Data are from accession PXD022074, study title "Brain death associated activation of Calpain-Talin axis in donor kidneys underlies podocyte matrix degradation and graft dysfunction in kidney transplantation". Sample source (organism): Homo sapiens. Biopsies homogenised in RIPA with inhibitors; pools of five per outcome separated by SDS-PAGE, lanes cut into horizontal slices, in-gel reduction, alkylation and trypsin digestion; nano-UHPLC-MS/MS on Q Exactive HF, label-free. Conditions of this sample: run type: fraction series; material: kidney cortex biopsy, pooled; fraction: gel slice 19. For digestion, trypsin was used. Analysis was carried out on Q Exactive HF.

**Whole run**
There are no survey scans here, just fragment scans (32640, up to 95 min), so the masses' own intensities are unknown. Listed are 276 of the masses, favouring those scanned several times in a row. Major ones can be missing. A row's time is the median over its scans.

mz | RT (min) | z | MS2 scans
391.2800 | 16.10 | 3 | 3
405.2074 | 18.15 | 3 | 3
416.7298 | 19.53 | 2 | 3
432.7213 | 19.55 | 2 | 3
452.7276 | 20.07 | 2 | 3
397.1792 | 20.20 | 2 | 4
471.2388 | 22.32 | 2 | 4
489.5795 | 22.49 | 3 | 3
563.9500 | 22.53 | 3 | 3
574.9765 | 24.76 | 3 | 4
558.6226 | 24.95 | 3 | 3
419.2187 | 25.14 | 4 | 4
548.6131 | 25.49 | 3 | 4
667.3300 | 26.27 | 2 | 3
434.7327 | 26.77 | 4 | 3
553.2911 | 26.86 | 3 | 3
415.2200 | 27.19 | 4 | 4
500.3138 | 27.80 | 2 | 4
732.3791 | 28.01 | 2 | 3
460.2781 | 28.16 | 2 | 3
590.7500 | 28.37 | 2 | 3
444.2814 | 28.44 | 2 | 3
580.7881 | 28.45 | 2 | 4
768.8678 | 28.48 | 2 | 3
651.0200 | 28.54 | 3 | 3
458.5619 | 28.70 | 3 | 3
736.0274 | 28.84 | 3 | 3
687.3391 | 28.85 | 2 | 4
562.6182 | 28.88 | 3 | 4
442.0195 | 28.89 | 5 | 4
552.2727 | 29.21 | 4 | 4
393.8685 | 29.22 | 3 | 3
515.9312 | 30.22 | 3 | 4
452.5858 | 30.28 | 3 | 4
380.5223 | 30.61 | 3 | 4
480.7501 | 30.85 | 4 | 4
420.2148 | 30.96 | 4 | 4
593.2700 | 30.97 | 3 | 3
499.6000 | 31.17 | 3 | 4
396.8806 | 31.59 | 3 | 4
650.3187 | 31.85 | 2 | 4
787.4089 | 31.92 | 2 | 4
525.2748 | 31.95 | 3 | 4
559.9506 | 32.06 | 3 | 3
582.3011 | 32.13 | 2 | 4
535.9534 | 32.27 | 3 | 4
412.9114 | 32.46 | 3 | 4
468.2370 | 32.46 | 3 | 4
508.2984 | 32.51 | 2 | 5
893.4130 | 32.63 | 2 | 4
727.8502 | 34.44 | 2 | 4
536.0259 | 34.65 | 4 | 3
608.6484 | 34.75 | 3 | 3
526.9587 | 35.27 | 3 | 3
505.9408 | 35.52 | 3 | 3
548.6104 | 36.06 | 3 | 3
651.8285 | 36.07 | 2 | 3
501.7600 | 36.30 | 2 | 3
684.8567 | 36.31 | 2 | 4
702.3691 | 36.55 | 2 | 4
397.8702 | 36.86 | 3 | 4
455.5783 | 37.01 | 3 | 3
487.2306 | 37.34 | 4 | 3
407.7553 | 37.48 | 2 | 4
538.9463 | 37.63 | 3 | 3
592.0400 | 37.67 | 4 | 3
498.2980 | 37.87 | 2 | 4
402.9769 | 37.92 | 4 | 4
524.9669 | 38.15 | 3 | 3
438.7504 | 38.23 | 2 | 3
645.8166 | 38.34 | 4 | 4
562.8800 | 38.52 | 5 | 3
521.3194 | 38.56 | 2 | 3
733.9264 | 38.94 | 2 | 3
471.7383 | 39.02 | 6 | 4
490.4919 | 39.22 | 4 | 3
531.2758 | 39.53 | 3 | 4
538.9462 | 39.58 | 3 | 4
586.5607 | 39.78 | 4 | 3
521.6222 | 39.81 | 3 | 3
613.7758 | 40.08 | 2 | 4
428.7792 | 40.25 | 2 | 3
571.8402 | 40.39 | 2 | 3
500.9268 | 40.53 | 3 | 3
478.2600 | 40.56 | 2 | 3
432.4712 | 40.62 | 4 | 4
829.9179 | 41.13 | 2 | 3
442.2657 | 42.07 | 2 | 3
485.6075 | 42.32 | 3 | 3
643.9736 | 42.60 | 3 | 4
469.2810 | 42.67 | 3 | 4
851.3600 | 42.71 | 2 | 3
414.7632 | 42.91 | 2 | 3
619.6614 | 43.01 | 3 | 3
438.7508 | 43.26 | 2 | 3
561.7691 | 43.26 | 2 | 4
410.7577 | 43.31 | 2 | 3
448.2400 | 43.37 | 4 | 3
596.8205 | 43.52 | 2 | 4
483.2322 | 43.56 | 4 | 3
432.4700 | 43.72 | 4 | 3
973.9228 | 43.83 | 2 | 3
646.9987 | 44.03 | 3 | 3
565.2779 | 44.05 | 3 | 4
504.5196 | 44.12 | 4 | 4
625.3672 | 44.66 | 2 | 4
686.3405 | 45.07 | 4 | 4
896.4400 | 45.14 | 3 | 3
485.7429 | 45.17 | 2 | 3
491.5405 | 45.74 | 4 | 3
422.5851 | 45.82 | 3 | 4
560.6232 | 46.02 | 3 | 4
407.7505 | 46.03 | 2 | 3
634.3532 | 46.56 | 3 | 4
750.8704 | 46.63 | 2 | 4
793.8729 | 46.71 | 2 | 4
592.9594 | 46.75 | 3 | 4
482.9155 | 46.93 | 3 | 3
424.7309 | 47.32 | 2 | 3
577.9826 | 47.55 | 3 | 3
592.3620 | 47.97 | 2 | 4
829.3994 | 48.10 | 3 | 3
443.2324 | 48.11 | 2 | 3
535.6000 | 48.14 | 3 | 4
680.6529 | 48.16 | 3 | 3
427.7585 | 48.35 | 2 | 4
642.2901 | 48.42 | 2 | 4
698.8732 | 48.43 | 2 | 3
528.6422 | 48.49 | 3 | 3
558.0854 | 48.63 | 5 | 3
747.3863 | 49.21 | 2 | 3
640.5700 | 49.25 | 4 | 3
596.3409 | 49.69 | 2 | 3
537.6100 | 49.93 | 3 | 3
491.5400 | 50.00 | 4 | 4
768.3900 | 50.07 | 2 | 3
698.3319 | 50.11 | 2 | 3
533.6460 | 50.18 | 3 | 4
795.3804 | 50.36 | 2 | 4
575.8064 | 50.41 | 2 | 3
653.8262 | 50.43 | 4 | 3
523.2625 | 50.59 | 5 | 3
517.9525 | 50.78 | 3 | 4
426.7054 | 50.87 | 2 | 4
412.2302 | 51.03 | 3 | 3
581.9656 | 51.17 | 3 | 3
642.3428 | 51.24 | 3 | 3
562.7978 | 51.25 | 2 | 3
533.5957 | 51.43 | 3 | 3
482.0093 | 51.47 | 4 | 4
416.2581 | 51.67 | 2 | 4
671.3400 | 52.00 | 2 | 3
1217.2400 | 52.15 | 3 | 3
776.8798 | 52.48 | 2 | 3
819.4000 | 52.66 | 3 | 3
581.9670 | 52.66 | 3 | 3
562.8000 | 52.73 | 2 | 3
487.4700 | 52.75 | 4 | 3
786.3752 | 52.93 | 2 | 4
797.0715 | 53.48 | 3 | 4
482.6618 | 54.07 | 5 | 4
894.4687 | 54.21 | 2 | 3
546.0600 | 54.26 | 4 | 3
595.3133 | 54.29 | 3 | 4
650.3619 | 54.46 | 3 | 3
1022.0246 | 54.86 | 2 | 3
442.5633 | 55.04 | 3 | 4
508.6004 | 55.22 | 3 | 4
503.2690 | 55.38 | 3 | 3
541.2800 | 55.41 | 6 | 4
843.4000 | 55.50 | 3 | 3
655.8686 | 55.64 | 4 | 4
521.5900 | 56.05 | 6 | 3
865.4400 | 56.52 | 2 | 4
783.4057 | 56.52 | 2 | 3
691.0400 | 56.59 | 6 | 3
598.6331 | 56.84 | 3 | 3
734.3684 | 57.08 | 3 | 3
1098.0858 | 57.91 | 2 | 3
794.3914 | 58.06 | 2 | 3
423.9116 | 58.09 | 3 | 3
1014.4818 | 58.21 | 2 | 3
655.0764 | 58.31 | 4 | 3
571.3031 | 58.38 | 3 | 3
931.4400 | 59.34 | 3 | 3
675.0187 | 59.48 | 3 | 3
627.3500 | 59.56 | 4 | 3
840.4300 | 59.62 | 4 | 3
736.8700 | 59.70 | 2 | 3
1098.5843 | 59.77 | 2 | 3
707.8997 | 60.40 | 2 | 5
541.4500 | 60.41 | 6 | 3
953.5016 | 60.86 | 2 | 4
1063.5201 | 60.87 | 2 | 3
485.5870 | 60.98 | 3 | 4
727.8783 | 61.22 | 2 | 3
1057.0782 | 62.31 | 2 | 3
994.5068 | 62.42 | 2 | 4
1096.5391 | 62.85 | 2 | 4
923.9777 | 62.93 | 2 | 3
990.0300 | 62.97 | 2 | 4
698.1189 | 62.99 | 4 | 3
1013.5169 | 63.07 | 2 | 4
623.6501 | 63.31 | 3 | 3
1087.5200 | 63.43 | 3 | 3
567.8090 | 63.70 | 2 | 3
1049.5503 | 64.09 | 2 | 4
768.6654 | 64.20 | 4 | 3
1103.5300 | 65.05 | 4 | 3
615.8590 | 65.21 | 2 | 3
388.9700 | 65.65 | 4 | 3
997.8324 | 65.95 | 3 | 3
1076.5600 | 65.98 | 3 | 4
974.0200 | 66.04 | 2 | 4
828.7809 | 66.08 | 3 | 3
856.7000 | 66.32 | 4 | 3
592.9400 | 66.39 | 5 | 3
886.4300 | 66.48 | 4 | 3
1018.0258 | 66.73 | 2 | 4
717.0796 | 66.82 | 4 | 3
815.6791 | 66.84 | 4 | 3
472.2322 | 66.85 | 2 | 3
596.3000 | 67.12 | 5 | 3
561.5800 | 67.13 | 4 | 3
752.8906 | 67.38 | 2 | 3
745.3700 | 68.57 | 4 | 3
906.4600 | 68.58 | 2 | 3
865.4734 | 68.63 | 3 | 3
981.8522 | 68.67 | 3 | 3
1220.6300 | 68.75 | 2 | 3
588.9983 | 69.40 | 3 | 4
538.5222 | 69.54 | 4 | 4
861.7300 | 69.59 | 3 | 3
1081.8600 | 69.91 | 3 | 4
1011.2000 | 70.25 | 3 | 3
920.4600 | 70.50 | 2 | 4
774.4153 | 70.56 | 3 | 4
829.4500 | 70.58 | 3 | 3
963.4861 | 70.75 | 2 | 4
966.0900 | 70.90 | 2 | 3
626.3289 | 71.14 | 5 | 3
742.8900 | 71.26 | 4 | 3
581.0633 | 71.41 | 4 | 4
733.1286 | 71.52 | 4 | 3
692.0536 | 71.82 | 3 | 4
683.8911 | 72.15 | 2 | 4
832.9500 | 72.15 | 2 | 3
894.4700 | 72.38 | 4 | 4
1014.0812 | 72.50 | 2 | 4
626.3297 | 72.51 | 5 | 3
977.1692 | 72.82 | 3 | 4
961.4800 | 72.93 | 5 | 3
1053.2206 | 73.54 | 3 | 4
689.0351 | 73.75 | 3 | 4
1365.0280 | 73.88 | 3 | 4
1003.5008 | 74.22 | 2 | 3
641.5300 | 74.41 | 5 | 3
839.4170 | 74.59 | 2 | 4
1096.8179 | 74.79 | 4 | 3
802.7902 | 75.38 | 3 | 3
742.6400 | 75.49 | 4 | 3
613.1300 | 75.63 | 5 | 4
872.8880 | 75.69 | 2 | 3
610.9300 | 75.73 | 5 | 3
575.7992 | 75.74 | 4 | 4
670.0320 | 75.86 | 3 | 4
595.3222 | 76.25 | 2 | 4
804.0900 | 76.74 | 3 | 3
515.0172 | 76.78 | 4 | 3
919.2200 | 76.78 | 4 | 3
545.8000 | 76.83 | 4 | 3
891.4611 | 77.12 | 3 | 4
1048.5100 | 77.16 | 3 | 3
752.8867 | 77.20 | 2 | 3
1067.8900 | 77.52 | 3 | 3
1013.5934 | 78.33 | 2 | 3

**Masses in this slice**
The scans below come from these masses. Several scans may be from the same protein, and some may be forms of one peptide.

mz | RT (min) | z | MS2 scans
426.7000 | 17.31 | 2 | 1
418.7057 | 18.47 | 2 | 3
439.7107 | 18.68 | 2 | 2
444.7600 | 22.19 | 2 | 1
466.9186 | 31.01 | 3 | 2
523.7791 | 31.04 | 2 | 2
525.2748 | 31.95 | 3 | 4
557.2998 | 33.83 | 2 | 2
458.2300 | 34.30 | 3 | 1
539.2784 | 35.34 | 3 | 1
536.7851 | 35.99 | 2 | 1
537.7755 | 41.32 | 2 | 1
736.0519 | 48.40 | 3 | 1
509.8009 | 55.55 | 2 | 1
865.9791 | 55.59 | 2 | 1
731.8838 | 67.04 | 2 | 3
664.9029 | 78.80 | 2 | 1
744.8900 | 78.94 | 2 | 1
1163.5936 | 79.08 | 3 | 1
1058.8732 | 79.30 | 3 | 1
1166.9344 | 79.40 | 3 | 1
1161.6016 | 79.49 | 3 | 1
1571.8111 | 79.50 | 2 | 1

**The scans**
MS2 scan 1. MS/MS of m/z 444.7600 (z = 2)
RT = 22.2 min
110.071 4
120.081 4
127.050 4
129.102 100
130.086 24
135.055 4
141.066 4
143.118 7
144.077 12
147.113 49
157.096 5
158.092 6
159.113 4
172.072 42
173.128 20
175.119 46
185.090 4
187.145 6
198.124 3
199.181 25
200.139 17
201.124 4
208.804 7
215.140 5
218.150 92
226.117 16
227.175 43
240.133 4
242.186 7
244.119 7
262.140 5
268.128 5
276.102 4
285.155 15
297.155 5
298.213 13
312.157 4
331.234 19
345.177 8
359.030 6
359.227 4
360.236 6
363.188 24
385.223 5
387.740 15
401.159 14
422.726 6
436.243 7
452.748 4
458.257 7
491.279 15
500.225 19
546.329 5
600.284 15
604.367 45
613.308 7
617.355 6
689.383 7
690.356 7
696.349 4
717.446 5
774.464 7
Candidate: NGIIKTDK, very high, 99%
Protein: Protein-L-isoaspartate(D-aspartate) O-methyltransferase (PCMT1, P22061)
Peak assignments:
147.113	y1
262.140	y2
363.188	y3
491.279	y4
604.367	y5
717.446	y6
359.227	y6^2+
774.464	y7
387.740	y7^2+
172.072	b2
285.155	b3
129.102	y1-18
130.086	y1-17
345.177	y3-18
268.128	b3-17
144.077	a2
436.243	parent-17^2+
458.257	int(IKTD)

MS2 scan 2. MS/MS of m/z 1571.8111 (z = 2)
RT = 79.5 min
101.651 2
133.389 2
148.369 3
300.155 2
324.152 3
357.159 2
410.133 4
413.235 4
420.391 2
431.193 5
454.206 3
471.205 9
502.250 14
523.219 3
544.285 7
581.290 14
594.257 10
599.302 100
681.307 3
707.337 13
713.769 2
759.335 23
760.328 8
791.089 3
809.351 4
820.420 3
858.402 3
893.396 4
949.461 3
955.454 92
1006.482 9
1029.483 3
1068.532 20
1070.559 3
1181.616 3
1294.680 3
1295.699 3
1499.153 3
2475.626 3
Candidate: ALIDMYIEGIADLGEMILLLPVC[Carbamidomethyl]PPEEK, high, 90%
Protein: Glutathione S-transferase A1 (GSTA1, P08263)
Peak assignments:
502.250	y4
599.302	y5
759.335	y6
858.402	y7
955.454	y8
1068.532	y9
1181.616	y10
1294.680	y11
413.235	b4
544.285	b5
707.337	b6
820.420	b7
949.461	b8
1006.482	b9
581.290	y5-18
300.155	int(IEG)
324.152	int(PPE)
357.159	int(PVC[Carbamidomethyl])
410.133	int(DMY)
431.193	int(LGEM)
454.206	int(PVC[Carbamidomethyl]P)
523.219	int(IDMY)

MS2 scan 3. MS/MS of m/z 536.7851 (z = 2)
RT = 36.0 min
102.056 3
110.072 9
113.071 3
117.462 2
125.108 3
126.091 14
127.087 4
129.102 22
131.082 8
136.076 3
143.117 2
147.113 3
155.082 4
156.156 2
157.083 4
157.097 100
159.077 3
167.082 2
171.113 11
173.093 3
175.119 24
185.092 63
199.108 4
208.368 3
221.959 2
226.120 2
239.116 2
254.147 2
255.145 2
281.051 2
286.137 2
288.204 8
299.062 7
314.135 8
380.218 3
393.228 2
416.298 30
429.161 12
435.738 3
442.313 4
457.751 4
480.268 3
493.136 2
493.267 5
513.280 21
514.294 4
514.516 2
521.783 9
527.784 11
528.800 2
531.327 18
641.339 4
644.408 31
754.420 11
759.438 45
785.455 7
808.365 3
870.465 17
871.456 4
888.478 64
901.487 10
Candidate: [Delta:H(2)C(2)]-SAEDLDKLR, moderate, 75%
Protein: Glutathione S-transferase A1 (GSTA1, P08263) (or a close relative), if the peptide is right
Peak assignments:
175.119	y1
288.204	y2
416.298	y3
531.327	y4
644.408	y5
759.438	y6
380.218	y6^2+
888.478	y7
480.268	y8^2+
185.092	b2
314.135	b3
429.161	b4
514.294	y4-17
870.465	y7-18
871.456	y7-17
435.738	y7-18^2+
167.082	b2-18
157.097	a2
286.137	a3
527.784	parent-18^2+
102.056	Imm-E

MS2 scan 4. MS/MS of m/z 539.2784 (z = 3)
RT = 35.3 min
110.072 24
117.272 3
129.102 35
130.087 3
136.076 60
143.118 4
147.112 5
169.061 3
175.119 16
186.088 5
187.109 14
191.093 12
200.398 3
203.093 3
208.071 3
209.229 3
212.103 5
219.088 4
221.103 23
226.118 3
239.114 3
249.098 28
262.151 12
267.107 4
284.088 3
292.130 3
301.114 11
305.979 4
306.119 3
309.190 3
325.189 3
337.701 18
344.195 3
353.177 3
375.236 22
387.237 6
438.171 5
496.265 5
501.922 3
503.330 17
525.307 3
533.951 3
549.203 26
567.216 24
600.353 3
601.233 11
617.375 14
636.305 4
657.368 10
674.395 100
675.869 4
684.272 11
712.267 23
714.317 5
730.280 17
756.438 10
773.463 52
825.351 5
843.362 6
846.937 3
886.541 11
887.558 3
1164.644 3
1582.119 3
Candidate: [Acetyl]-SHGQDYLVGNKLSR, high, 90%
Protein: Glutathione S-transferase A1 (GSTA1, P08263) (or a close relative)
Peak assignments:
175.119	y1
262.151	y2
375.236	y3
503.330	y4
617.375	y5
309.190	y5^2+
674.395	y6
337.701	y6^2+
773.463	y7
387.237	y7^2+
886.541	y8
525.307	y9^2+
1164.644	y10
496.265	y13^3+
267.107	b2
567.216	b5
730.280	b6
843.362	b7
600.353	y5-17
657.368	y6-17
756.438	y7-17
249.098	b2-18
306.119	b3-18
549.203	b5-18
712.267	b6-18
825.351	b7-18
239.114	a2
186.088	int(GQ)
301.114	int(GQD)
438.171	int(HGQD)
110.072	Imm-H
136.076	Imm-Y

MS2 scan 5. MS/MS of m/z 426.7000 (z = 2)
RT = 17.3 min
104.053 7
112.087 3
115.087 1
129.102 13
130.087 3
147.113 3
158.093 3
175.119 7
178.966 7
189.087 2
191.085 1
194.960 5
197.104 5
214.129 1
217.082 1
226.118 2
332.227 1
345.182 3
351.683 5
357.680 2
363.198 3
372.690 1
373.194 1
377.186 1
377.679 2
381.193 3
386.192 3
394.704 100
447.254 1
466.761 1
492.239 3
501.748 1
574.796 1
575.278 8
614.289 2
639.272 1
Candidate: GRM[Oxidation]ESTR, high, 90%
Protein: Glutathione S-transferase A1 (GSTA1, P08263)
Peak assignments:
175.119	y1
363.198	y3
492.239	y4
639.272	y5
214.129	b2
158.093	y1-17
575.278	y5-64
197.104	b2-17
614.289	b6-64
394.704	parent-64^2+
104.053	Imm-M
112.087	Imm-R-17

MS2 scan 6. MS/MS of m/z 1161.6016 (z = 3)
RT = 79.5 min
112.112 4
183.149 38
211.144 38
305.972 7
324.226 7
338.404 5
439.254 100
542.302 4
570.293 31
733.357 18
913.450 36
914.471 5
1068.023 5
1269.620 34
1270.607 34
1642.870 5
Candidate: [Delta:H(2)C(2)]-ALIDMYIEGIADLGEMILLLPVC[Carbamidomethyl]PPEEKDAK, low, 40%
Protein: Glutathione S-transferase A1 (GSTA1, P08263), if the peptide is right
Peak assignments:
1269.620	y11
211.144	b2
324.226	b3
439.254	b4
570.293	b5
733.357	b6
183.149	a2
542.302	a5

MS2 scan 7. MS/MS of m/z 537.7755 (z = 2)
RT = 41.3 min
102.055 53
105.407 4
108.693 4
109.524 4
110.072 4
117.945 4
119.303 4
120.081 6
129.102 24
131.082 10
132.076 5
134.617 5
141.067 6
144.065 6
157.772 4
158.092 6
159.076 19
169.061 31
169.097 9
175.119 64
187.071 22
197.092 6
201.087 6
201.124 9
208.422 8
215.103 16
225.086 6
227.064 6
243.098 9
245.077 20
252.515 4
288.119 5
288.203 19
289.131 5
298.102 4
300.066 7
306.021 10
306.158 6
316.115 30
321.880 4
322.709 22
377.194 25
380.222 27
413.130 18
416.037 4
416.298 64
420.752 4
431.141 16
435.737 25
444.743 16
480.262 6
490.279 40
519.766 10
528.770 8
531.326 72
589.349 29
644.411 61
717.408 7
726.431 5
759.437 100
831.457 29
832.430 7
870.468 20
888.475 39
Candidate: [Formyl]-SAEDLDKLR, low, 50%; else S[Formyl]AEDLDKLR, very low, 35%
Localization is not certain.
Protein: Glutathione S-transferase A1 (GSTA1, P08263) (or a close relative)
Peak assignments for the first candidate:
175.119	y1
288.203	y2
416.298	y3
531.326	y4
644.411	y5
322.709	y5^2+
759.437	y6
380.222	y6^2+
888.475	y7
444.743	y7^2+
480.262	y8^2+
187.071	b2
316.115	b3
431.141	b4
158.092	y1-17
870.468	y7-18
435.737	y7-18^2+
169.061	b2-18
298.102	b3-18
413.130	b4-18
159.076	a2
288.119	a3
528.770	parent-18^2+
201.087	int(AE)
227.064	int(ED-18)
245.077	int(ED)
102.055	Imm-E

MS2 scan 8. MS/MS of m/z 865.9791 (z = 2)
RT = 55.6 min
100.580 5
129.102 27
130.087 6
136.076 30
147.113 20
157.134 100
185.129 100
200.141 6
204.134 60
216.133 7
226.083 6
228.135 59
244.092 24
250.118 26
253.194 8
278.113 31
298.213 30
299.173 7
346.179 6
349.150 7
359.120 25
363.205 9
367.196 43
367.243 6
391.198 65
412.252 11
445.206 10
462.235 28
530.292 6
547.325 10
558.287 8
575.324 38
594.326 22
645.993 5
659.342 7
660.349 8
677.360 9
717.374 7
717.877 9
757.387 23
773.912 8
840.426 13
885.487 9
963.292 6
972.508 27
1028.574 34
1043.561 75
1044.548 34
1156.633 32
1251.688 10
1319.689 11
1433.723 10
Candidate: AILNYIASKYNLYGK, very high, 99%
Protein: Glutathione S-transferase A1 (GSTA1, P08263) (or a close relative)
Peak assignments:
147.113	y1
204.134	y2
367.196	y3
594.326	y5
757.387	y6
885.487	y7
972.508	y8
1043.561	y9
1156.633	y10
1319.689	y11
660.349	y11^2+
1433.723	y12
717.374	y12^2+
773.912	y13^2+
185.129	b2
298.213	b3
412.252	b4
575.324	b5
1251.688	b11
129.102	y1-18
130.087	y1-17
558.287	b5-17
157.134	a2
547.325	a5
200.141	int(LN-28)
216.133	int(SK)
228.135	int(LN)
250.118	int(NY-28)
278.113	int(NY)
391.198	int(LNY)
462.235	int(NYIA)
136.076	Imm-Y
717.877	y12^2+ isotope

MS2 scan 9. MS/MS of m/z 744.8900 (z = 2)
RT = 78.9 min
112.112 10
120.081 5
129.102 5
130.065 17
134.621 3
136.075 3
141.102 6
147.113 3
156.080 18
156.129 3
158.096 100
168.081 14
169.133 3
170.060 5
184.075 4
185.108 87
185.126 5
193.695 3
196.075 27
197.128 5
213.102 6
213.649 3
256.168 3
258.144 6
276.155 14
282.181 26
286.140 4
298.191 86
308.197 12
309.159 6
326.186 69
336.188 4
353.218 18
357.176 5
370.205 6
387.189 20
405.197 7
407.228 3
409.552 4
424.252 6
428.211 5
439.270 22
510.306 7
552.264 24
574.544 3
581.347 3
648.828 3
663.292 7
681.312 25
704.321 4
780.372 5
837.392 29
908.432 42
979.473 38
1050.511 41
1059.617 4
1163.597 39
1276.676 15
Candidate: [Delta:H(2)C(2)]-WLLAAAGVEFEEK, moderate, 75%
Protein: Glutathione S-transferase A1 (GSTA1, P08263) (or a close relative), if the peptide is right
Peak assignments:
147.113	y1
276.155	y2
405.197	y3
552.264	y4
681.312	y5
780.372	y6
837.392	y7
908.432	y8
979.473	y9
1050.511	y10
1163.597	y11
1276.676	y12
213.102	b1
326.186	b2
439.270	b3
510.306	b4
581.347	b5
129.102	y1-18
258.144	y2-18
387.189	y3-18
663.292	y5-18
185.108	a1
298.191	a2
185.126	int(LA)
286.140	int(GVE)
357.176	int(AGVE)
120.081	Imm-F

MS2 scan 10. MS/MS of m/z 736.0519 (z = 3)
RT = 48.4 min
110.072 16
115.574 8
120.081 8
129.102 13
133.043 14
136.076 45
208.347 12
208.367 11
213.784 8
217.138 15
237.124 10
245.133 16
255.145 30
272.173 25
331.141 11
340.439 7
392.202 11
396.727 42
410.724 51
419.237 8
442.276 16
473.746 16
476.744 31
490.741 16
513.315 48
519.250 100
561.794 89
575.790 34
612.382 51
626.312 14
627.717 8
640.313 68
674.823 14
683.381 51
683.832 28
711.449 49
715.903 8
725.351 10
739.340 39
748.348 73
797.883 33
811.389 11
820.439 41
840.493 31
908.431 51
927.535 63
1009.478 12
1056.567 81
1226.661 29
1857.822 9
Candidate: ILRGQDHC[Carbamidomethyl]GIESEVVAGIPR, very high, 99%
Protein: Cathepsin B (CTSB, P07858)
Peak assignments:
272.173	y2
442.276	y4
513.315	y5
612.382	y6
711.449	y7
840.493	y8
927.535	y9
1056.567	y10
1226.661	y12
683.381	b6
820.439	b7
410.724	b7^2+
490.741	b8^2+
519.250	b9^2+
575.790	b10^2+
640.313	b11^2+
683.832	b12^2+
748.348	b13^2+
797.883	b14^2+
255.145	y2-17
811.389	y15-17^2+
674.823	b12-18^2+
739.340	b13-18^2+
331.141	int(C[Carbamidomethyl]GI)
110.072	Imm-H
133.043	Imm-C(cam)

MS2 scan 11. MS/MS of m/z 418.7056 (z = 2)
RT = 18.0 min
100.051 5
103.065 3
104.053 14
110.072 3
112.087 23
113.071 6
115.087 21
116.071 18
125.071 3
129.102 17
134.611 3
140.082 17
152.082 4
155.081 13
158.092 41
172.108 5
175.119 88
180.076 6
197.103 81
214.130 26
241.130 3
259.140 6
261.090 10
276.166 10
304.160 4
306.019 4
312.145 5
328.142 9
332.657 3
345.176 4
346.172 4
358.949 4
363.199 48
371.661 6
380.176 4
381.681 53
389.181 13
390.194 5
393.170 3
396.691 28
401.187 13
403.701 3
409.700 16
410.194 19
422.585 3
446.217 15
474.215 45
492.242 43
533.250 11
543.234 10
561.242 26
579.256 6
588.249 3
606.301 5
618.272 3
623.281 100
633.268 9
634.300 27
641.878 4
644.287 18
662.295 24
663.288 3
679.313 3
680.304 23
Relative to scan 5, the neutral mass is about 15.99 Da lighter. The peaks in common include that scan's b2, y1, y3 and y4. Moved by the same mass: scan 5's y5 to 623.281.
Candidate: GRMESTR, very high, 99%
Protein: Glutathione S-transferase A1 (GSTA1, P08263)
Peak assignments:
175.119	y1
276.166	y2
363.199	y3
492.242	y4
623.281	y5
312.145	y5^2+
390.194	y6^2+
214.130	b2
474.215	b4
561.242	b5
662.295	b6
158.092	y1-17
259.140	y2-17
346.172	y3-17
381.681	y6-17^2+
197.103	b2-17
328.142	b3-17
543.234	b5-18
644.287	b6-18
446.217	a4
533.250	a5
634.300	a6
409.700	parent-18^2+
410.194	parent-17^2+
261.090	int(ME)
104.053	Imm-M
112.087	Imm-R-17

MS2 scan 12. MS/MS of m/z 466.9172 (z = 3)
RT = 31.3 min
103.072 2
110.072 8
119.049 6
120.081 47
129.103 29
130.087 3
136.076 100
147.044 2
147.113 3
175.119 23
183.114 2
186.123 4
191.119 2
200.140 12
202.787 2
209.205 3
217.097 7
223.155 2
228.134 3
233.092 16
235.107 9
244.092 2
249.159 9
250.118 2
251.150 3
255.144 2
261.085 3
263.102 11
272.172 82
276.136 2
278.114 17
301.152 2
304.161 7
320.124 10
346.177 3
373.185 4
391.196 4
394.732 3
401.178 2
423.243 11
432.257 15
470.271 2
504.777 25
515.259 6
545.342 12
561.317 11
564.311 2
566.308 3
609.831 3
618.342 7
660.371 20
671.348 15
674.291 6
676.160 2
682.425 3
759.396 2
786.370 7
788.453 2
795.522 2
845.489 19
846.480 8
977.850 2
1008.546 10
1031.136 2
Candidate: YNLYGKDIKER, very high, 99%
Protein: Glutathione S-transferase A1 (GSTA1, P08263) (or a close relative)
Peak assignments:
175.119	y1
304.161	y2
432.257	y3
545.342	y4
660.371	y5
788.453	y6
394.732	y6^2+
845.489	y7
423.243	y7^2+
1008.546	y8
504.777	y8^2+
561.317	y9^2+
618.342	y10^2+
278.114	b2
391.196	b3
609.831	y10-17^2+
261.085	b2-17
373.185	b3-18
250.118	a2
186.123	int(GK)
200.140	int(NL-28)
228.134	int(NL)
301.152	int(GKD)
136.076	Imm-Y

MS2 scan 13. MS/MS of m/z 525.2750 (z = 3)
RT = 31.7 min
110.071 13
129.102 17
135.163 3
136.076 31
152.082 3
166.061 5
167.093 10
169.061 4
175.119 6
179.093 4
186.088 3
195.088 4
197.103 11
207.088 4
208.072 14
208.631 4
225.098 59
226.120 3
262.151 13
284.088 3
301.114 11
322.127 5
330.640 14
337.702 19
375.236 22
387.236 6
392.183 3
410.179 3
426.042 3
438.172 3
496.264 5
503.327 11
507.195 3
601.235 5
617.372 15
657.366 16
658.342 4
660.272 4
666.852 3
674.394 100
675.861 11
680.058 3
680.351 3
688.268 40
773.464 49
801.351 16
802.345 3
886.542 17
Against scan 4, this peptide measures about 42.01 Da lighter. The peaks in common include that scan's y4, y5, y6, y6^2+, y7, y7^2+, y8 and y13^3+. Moved by the same mass: that scan's b2 to 225.098, b6 to 688.268, b7 to 801.351.
Candidate: SHGQDYLVGNKLSR, very high, 99%
Protein: Glutathione S-transferase A1 (GSTA1, P08263) (or a close relative)
Peak assignments:
175.119	y1
262.151	y2
375.236	y3
503.327	y4
617.372	y5
674.394	y6
337.702	y6^2+
773.464	y7
387.236	y7^2+
886.542	y8
496.264	y13^3+
225.098	b2
410.179	b4
688.268	b6
801.351	b7
657.366	y6-17
666.852	y12-17^2+
207.088	b2-18
507.195	b5-18
197.103	a2
660.272	a6
167.093	int(HG-28)
186.088	int(GQ)
195.088	int(HG)
301.114	int(GQD)
392.183	int(DYL)
438.172	int(HGQD)
110.071	Imm-H
136.076	Imm-Y

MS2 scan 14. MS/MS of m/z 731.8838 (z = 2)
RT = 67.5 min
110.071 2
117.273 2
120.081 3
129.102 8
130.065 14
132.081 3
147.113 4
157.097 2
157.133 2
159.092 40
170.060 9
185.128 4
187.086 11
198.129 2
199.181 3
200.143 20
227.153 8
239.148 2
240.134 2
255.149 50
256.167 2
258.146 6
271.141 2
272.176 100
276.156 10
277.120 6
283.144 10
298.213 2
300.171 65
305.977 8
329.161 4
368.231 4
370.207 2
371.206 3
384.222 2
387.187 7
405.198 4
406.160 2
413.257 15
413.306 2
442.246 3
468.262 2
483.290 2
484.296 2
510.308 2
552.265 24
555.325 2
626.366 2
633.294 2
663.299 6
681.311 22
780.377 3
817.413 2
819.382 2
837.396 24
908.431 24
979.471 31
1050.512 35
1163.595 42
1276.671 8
Candidate: WLLAAAGVEFEEK, very high, 99%
Protein: Glutathione S-transferase A1 (GSTA1, P08263) (or a close relative)
Peak assignments:
147.113	y1
276.156	y2
405.198	y3
552.265	y4
681.311	y5
780.377	y6
837.396	y7
908.431	y8
979.471	y9
1050.512	y10
1163.595	y11
1276.671	y12
300.171	b2
413.257	b3
484.296	b4
555.325	b5
626.366	b6
129.102	y1-18
258.146	y2-18
387.187	y3-18
663.299	y5-18
819.382	y7-18
272.176	a2
157.097	int(GV)
157.133	int(LA-28)
185.128	int(LA)
256.167	int(LAA)
271.141	int(AAAG)
277.120	int(EF)
298.213	int(LLA)
406.160	int(EFE)
120.081	Imm-F
159.092	Imm-W

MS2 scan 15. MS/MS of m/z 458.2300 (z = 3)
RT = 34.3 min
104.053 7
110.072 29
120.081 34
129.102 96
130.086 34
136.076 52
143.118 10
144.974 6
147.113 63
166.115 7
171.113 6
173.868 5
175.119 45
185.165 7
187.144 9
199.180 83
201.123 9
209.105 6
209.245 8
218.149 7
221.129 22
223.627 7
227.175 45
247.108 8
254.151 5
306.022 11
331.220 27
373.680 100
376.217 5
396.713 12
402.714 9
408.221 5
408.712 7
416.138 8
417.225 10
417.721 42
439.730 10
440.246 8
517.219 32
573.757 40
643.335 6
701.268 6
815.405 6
Candidate: LLIDGDGAGDDRR, moderate, 70%
Protein: THO complex subunit 7 (THOC7, Q6I9Y2), if the peptide is right
Peak assignments:
175.119	y1
331.220	y2
166.115	y2^2+
223.627	y3^2+
373.680	y7^2+
517.219	y10^2+
573.757	y11^2+
227.175	b2
199.180	a2

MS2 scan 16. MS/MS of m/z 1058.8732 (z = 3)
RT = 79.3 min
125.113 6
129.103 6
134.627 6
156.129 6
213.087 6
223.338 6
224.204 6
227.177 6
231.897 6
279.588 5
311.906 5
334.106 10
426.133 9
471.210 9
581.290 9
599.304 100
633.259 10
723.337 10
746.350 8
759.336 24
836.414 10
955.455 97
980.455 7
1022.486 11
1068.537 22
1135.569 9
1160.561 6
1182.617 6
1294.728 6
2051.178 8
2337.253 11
Relative to scan 2, this peptide measures about 31.99 Da heavier. Shared peaks include scan 2's y5, y6, y8 and y9.
Candidate: ALIDM[Oxidation]YIEGIADLGEM[Oxidation]ILLLPVC[Carbamidomethyl]PPEEK, high, 90%
Protein: Glutathione S-transferase A1 (GSTA1, P08263)
Peak assignments:
599.304	y5
759.336	y6
955.455	y8
1068.537	y9
723.337	b6
836.414	b7
1022.486	b9
1135.569	b10
129.103	y1-18
581.290	y5-18
227.177	int(LI)
334.106	int(GEM[Oxidation])
426.133	int(DM[Oxidation]Y)

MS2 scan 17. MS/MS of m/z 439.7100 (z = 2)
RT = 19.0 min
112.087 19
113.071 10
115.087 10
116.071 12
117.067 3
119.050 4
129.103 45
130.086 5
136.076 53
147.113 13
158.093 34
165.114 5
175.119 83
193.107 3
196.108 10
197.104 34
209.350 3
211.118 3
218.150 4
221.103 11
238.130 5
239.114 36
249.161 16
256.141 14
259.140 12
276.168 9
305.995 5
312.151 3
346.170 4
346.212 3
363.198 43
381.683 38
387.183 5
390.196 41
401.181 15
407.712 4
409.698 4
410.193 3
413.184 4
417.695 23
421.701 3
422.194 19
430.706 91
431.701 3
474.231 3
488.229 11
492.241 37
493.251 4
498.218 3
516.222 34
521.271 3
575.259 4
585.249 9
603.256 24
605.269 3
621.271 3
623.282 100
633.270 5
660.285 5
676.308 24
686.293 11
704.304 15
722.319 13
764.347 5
Compared with scan 11, the neutral mass is about 42.01 Da heavier. The peaks in common include scan 11's y1, y2, y3, y4, y5 and y6^2+. Shifted by that mass: that scan's b2 to 256.141, b4 to 516.222, b5 to 603.256, b6 to 704.304.
Candidate: [Acetyl]-GRMESTR, high, 90%
Protein: Glutathione S-transferase A1 (GSTA1, P08263)
Peak assignments:
175.119	y1
276.168	y2
363.198	y3
492.241	y4
623.282	y5
390.196	y6^2+
256.141	b2
387.183	b3
516.222	b4
603.256	b5
704.304	b6
158.093	y1-17
259.140	y2-17
346.170	y3-17
474.231	y4-18
605.269	y5-18
381.683	y6-17^2+
238.130	b2-18
239.114	b2-17
498.218	b4-18
585.249	b5-18
686.293	b6-18
488.229	a4
575.259	a5
676.308	a6
430.706	parent-18^2+
112.087	Imm-R-17

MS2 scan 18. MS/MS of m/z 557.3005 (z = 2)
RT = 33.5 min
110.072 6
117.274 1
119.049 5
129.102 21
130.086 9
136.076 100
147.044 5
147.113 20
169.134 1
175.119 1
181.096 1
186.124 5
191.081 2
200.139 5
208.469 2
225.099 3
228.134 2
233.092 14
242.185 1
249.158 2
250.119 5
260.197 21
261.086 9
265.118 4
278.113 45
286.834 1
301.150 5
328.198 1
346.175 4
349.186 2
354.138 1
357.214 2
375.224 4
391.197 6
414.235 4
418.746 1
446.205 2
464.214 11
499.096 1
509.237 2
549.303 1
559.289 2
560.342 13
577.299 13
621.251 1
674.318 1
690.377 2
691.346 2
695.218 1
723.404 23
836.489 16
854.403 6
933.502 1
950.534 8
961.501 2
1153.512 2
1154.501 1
Relative to scan 12, this peptide measures about 285.14 Da lighter. Recurring here: that scan's b2 and b3. Shifted by that mass: that scan's y3 to 147.113 (y1 here), y4 to 260.197 (y2 here), y5 to 375.224 (y3 here), y7 to 560.342 (y5 here), y8 to 723.404 (y6 here).
Candidate: YNLYGKDIK, very high, 99%
Protein: Glutathione S-transferase A1 (GSTA1, P08263) (or a close relative)
Peak assignments:
147.113	y1
260.197	y2
375.224	y3
560.342	y5
723.404	y6
836.489	y7
418.746	y7^2+
950.534	y8
278.113	b2
391.197	b3
854.403	b7
129.102	y1-18
130.086	y1-17
242.185	y2-18
357.214	y3-18
933.502	y8-17
261.086	b2-17
250.119	a2
186.124	int(GK)
200.139	int(NL-28)
228.134	int(NL)
301.150	int(GKD)
349.186	int(YGK)
414.235	int(GKDI)
464.214	int(YGKD)
136.076	Imm-Y

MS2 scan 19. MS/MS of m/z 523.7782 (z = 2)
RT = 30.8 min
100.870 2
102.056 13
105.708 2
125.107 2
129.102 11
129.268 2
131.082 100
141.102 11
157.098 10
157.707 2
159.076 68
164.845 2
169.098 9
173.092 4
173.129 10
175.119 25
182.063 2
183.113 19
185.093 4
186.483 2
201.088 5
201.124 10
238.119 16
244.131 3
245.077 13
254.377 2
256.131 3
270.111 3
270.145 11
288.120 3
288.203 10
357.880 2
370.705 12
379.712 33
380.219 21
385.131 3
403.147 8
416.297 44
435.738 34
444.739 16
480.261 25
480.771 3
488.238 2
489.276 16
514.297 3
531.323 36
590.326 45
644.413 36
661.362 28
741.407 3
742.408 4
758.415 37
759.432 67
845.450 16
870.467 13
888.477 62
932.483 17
Candidate: SAEDLDKLR, very high, 99%
Protein: Glutathione S-transferase A1 (GSTA1, P08263) (or a close relative)
Peak assignments:
175.119	y1
288.203	y2
416.297	y3
531.323	y4
644.413	y5
759.432	y6
380.219	y6^2+
888.477	y7
444.739	y7^2+
480.261	y8^2+
159.076	b2
288.120	b3
403.147	b4
514.297	y4-17
742.408	y6-17
870.467	y7-18
435.738	y7-18^2+
270.111	b3-18
385.131	b4-18
131.082	a2
173.092	int(AE-28)
201.088	int(AE)
244.131	int(DK)
245.077	int(ED)
102.056	Imm-E

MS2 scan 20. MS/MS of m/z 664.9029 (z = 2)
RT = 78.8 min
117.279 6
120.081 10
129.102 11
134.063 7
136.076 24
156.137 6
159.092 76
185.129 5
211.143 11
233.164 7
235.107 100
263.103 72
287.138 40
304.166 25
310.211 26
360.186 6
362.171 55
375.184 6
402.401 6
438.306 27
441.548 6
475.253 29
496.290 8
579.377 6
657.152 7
Candidate: [Acetyl]-GYVIIKPLVWV, low, 40%
Protein: Serum amyloid P-component (APCS, P02743), if the peptide is right
Peak assignments:
304.166	y2
263.103	b2
362.171	b3
475.253	b4
235.107	a2
211.143	int(PL)
310.211	int(PLV)
438.306	int(KPLV)
496.290	int(PLVW)
136.076	Imm-Y
159.092	Imm-W

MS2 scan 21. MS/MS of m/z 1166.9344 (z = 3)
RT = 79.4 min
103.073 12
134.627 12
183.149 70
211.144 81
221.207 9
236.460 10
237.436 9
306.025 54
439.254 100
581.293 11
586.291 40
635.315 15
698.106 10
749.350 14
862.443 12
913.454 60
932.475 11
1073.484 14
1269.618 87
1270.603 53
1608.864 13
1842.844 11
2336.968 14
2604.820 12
Candidate: [Delta:H(2)C(2)]-ALIDM[Oxidation]YIEGIADLGEMILLLPVC[Carbamidomethyl]PPEEKDAK, low, 40%
Protein: Glutathione S-transferase A1 (GSTA1, P08263), if the peptide is right
Peak assignments:
913.454	y8
1073.484	y9
1269.618	y11
635.315	y11^2+
1608.864	y14
211.144	b2
439.254	b4
586.291	b5
749.350	b6
862.443	b7
183.149	a2
581.293	int(PPEEK)

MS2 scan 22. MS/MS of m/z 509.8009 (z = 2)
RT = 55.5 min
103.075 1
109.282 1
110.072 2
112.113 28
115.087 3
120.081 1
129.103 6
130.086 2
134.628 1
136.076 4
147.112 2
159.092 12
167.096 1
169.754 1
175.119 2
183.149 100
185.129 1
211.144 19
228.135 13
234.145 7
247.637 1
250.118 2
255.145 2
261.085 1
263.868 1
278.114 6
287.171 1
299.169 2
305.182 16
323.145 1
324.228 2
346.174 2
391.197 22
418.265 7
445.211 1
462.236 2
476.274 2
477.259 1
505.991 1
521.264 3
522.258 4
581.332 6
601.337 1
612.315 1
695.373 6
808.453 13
Candidate: [Delta:H(2)C(2)]-AILNYIASK, high, 85%
Protein: Glutathione S-transferase A1 (GSTA1, P08263) (or a close relative)
Peak assignments:
147.112	y1
234.145	y2
305.182	y3
418.265	y4
581.332	y5
695.373	y6
808.453	y7
211.144	b2
324.228	b3
601.337	b5
129.103	y1-18
130.086	y1-17
287.171	y3-18
183.149	a2
185.129	int(IA)
228.135	int(LN)
250.118	int(NY-28)
278.114	int(NY)
391.197	int(LNY)
462.236	int(NYIA)
136.076	Imm-Y

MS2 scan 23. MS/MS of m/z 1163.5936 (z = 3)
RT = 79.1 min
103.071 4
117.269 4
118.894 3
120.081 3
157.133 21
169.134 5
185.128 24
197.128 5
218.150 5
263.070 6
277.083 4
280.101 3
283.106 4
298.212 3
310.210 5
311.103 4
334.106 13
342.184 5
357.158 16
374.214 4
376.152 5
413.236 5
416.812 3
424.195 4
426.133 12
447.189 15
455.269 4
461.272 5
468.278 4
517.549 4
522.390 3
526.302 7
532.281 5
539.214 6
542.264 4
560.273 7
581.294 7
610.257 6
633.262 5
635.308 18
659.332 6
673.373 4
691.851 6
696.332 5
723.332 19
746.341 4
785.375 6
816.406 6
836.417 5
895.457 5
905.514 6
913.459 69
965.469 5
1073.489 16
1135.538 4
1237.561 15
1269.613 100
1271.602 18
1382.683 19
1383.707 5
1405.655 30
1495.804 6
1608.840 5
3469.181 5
Relative to scan 16, the neutral mass is about 314.16 Da heavier. Shared peaks include scan 16's b6 and b7. Shifted by that mass: scan 16's y5 to 913.459 (y8 here), y6 to 1073.489 (y9 here), y8 to 1269.613 (y11 here), y9 to 1382.683 (y12 here).
Candidate: ALIDM[Oxidation]YIEGIADLGEM[Oxidation]ILLLPVC[Carbamidomethyl]PPEEKDAK, very high, 99%
Protein: Glutathione S-transferase A1 (GSTA1, P08263)
Peak assignments:
218.150	y2
461.272	y4
816.406	y7
913.459	y8
1073.489	y9
1269.613	y11
635.308	y11^2+
1382.683	y12
691.851	y12^2+
1495.804	y13
1608.840	y14
1383.707	y25^2+
185.128	b2
298.212	b3
413.236	b4
560.273	b5
723.332	b6
836.417	b7
965.469	b8
895.457	y8-18
542.264	b5-18
659.332	b6-64
157.133	a2
532.281	a5
169.134	int(PV-28)
197.128	int(PV)
263.070	int(DM[Oxidation])
277.083	int(EM[Oxidation])
310.210	int(LPV)
311.103	int(M[Oxidation]Y)
334.106	int(GEM[Oxidation])
357.158	int(PVC[Carbamidomethyl])
376.152	int(IDM[Oxidation])
426.133	int(DM[Oxidation]Y)
447.189	int(LGEM[Oxidation])
539.214	int(IDM[Oxidation]Y)
581.294	int(PPEEK)

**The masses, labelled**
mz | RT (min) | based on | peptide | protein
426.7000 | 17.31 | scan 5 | GRM[Oxidation]ESTR | GSTA1
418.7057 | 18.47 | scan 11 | GRMESTR | GSTA1
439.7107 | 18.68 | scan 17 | [Acetyl]-GRMESTR | GSTA1
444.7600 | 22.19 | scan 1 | NGIIKTDK | PCMT1
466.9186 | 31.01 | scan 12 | YNLYGKDIKER | GSTA1 (or a close relative)
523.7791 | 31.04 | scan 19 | SAEDLDKLR | GSTA1 (or a close relative)
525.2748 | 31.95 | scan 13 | SHGQDYLVGNKLSR | GSTA1 (or a close relative)
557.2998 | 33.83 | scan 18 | YNLYGKDIK | GSTA1 (or a close relative)
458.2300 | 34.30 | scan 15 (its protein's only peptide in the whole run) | LLIDGDGAGDDRR (uncertain) | THOC7, if the peptide is right (rests on one peptide)
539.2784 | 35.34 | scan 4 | [Acetyl]-SHGQDYLVGNKLSR | GSTA1 (or a close relative)
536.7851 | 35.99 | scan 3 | [Delta:H(2)C(2)]-SAEDLDKLR (uncertain) | GSTA1 (or a close relative), if the peptide is right
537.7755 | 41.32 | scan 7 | [Formyl]-SAEDLDKLR (site uncertain) | GSTA1 (or a close relative)
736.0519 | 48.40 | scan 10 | ILRGQDHC[Carbamidomethyl]GIESEVVAGIPR | CTSB
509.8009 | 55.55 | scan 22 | [Delta:H(2)C(2)]-AILNYIASK | GSTA1 (or a close relative)
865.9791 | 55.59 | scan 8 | AILNYIASKYNLYGK | GSTA1 (or a close relative)
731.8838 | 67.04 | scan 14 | WLLAAAGVEFEEK | GSTA1 (or a close relative)
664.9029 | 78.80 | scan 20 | [Acetyl]-GYVIIKPLVWV (only a guess) | APCS, if the peptide is right
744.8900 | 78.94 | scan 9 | [Delta:H(2)C(2)]-WLLAAAGVEFEEK (uncertain) | GSTA1 (or a close relative), if the peptide is right
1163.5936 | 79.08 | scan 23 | ALIDM[Oxidation]YIEGIADLGEM[Oxidation]ILLLPVC[Carbamidomethyl]PPEEKDAK | GSTA1
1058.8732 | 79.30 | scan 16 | ALIDM[Oxidation]YIEGIADLGEM[Oxidation]ILLLPVC[Carbamidomethyl]PPEEK | GSTA1
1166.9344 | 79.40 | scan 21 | [Delta:H(2)C(2)]-ALIDM[Oxidation]YIEGIADLGEMILLLPVC[Carbamidomethyl]PPEEKDAK (only a guess) | GSTA1, if the peptide is right
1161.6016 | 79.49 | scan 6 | [Delta:H(2)C(2)]-ALIDMYIEGIADLGEMILLLPVC[Carbamidomethyl]PPEEKDAK (only a guess) | GSTA1, if the peptide is right
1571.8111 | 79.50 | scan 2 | ALIDMYIEGIADLGEMILLLPVC[Carbamidomethyl]PPEEK | GSTA1

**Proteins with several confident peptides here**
- Scans 2, 4, 5, 7, 8, 11, 12, 13, 14, 16, 17, 18, 19, 22 and 23: 10 peptides of Glutathione S-transferase A1 (GSTA1, P08263). These scans cover residues 14-33, 37-45, 70-120 and 142-155 of its 222 residues. 7 of the peptides could also come from a close relative. Scans 3, 6, 9 and 21 may belong here too.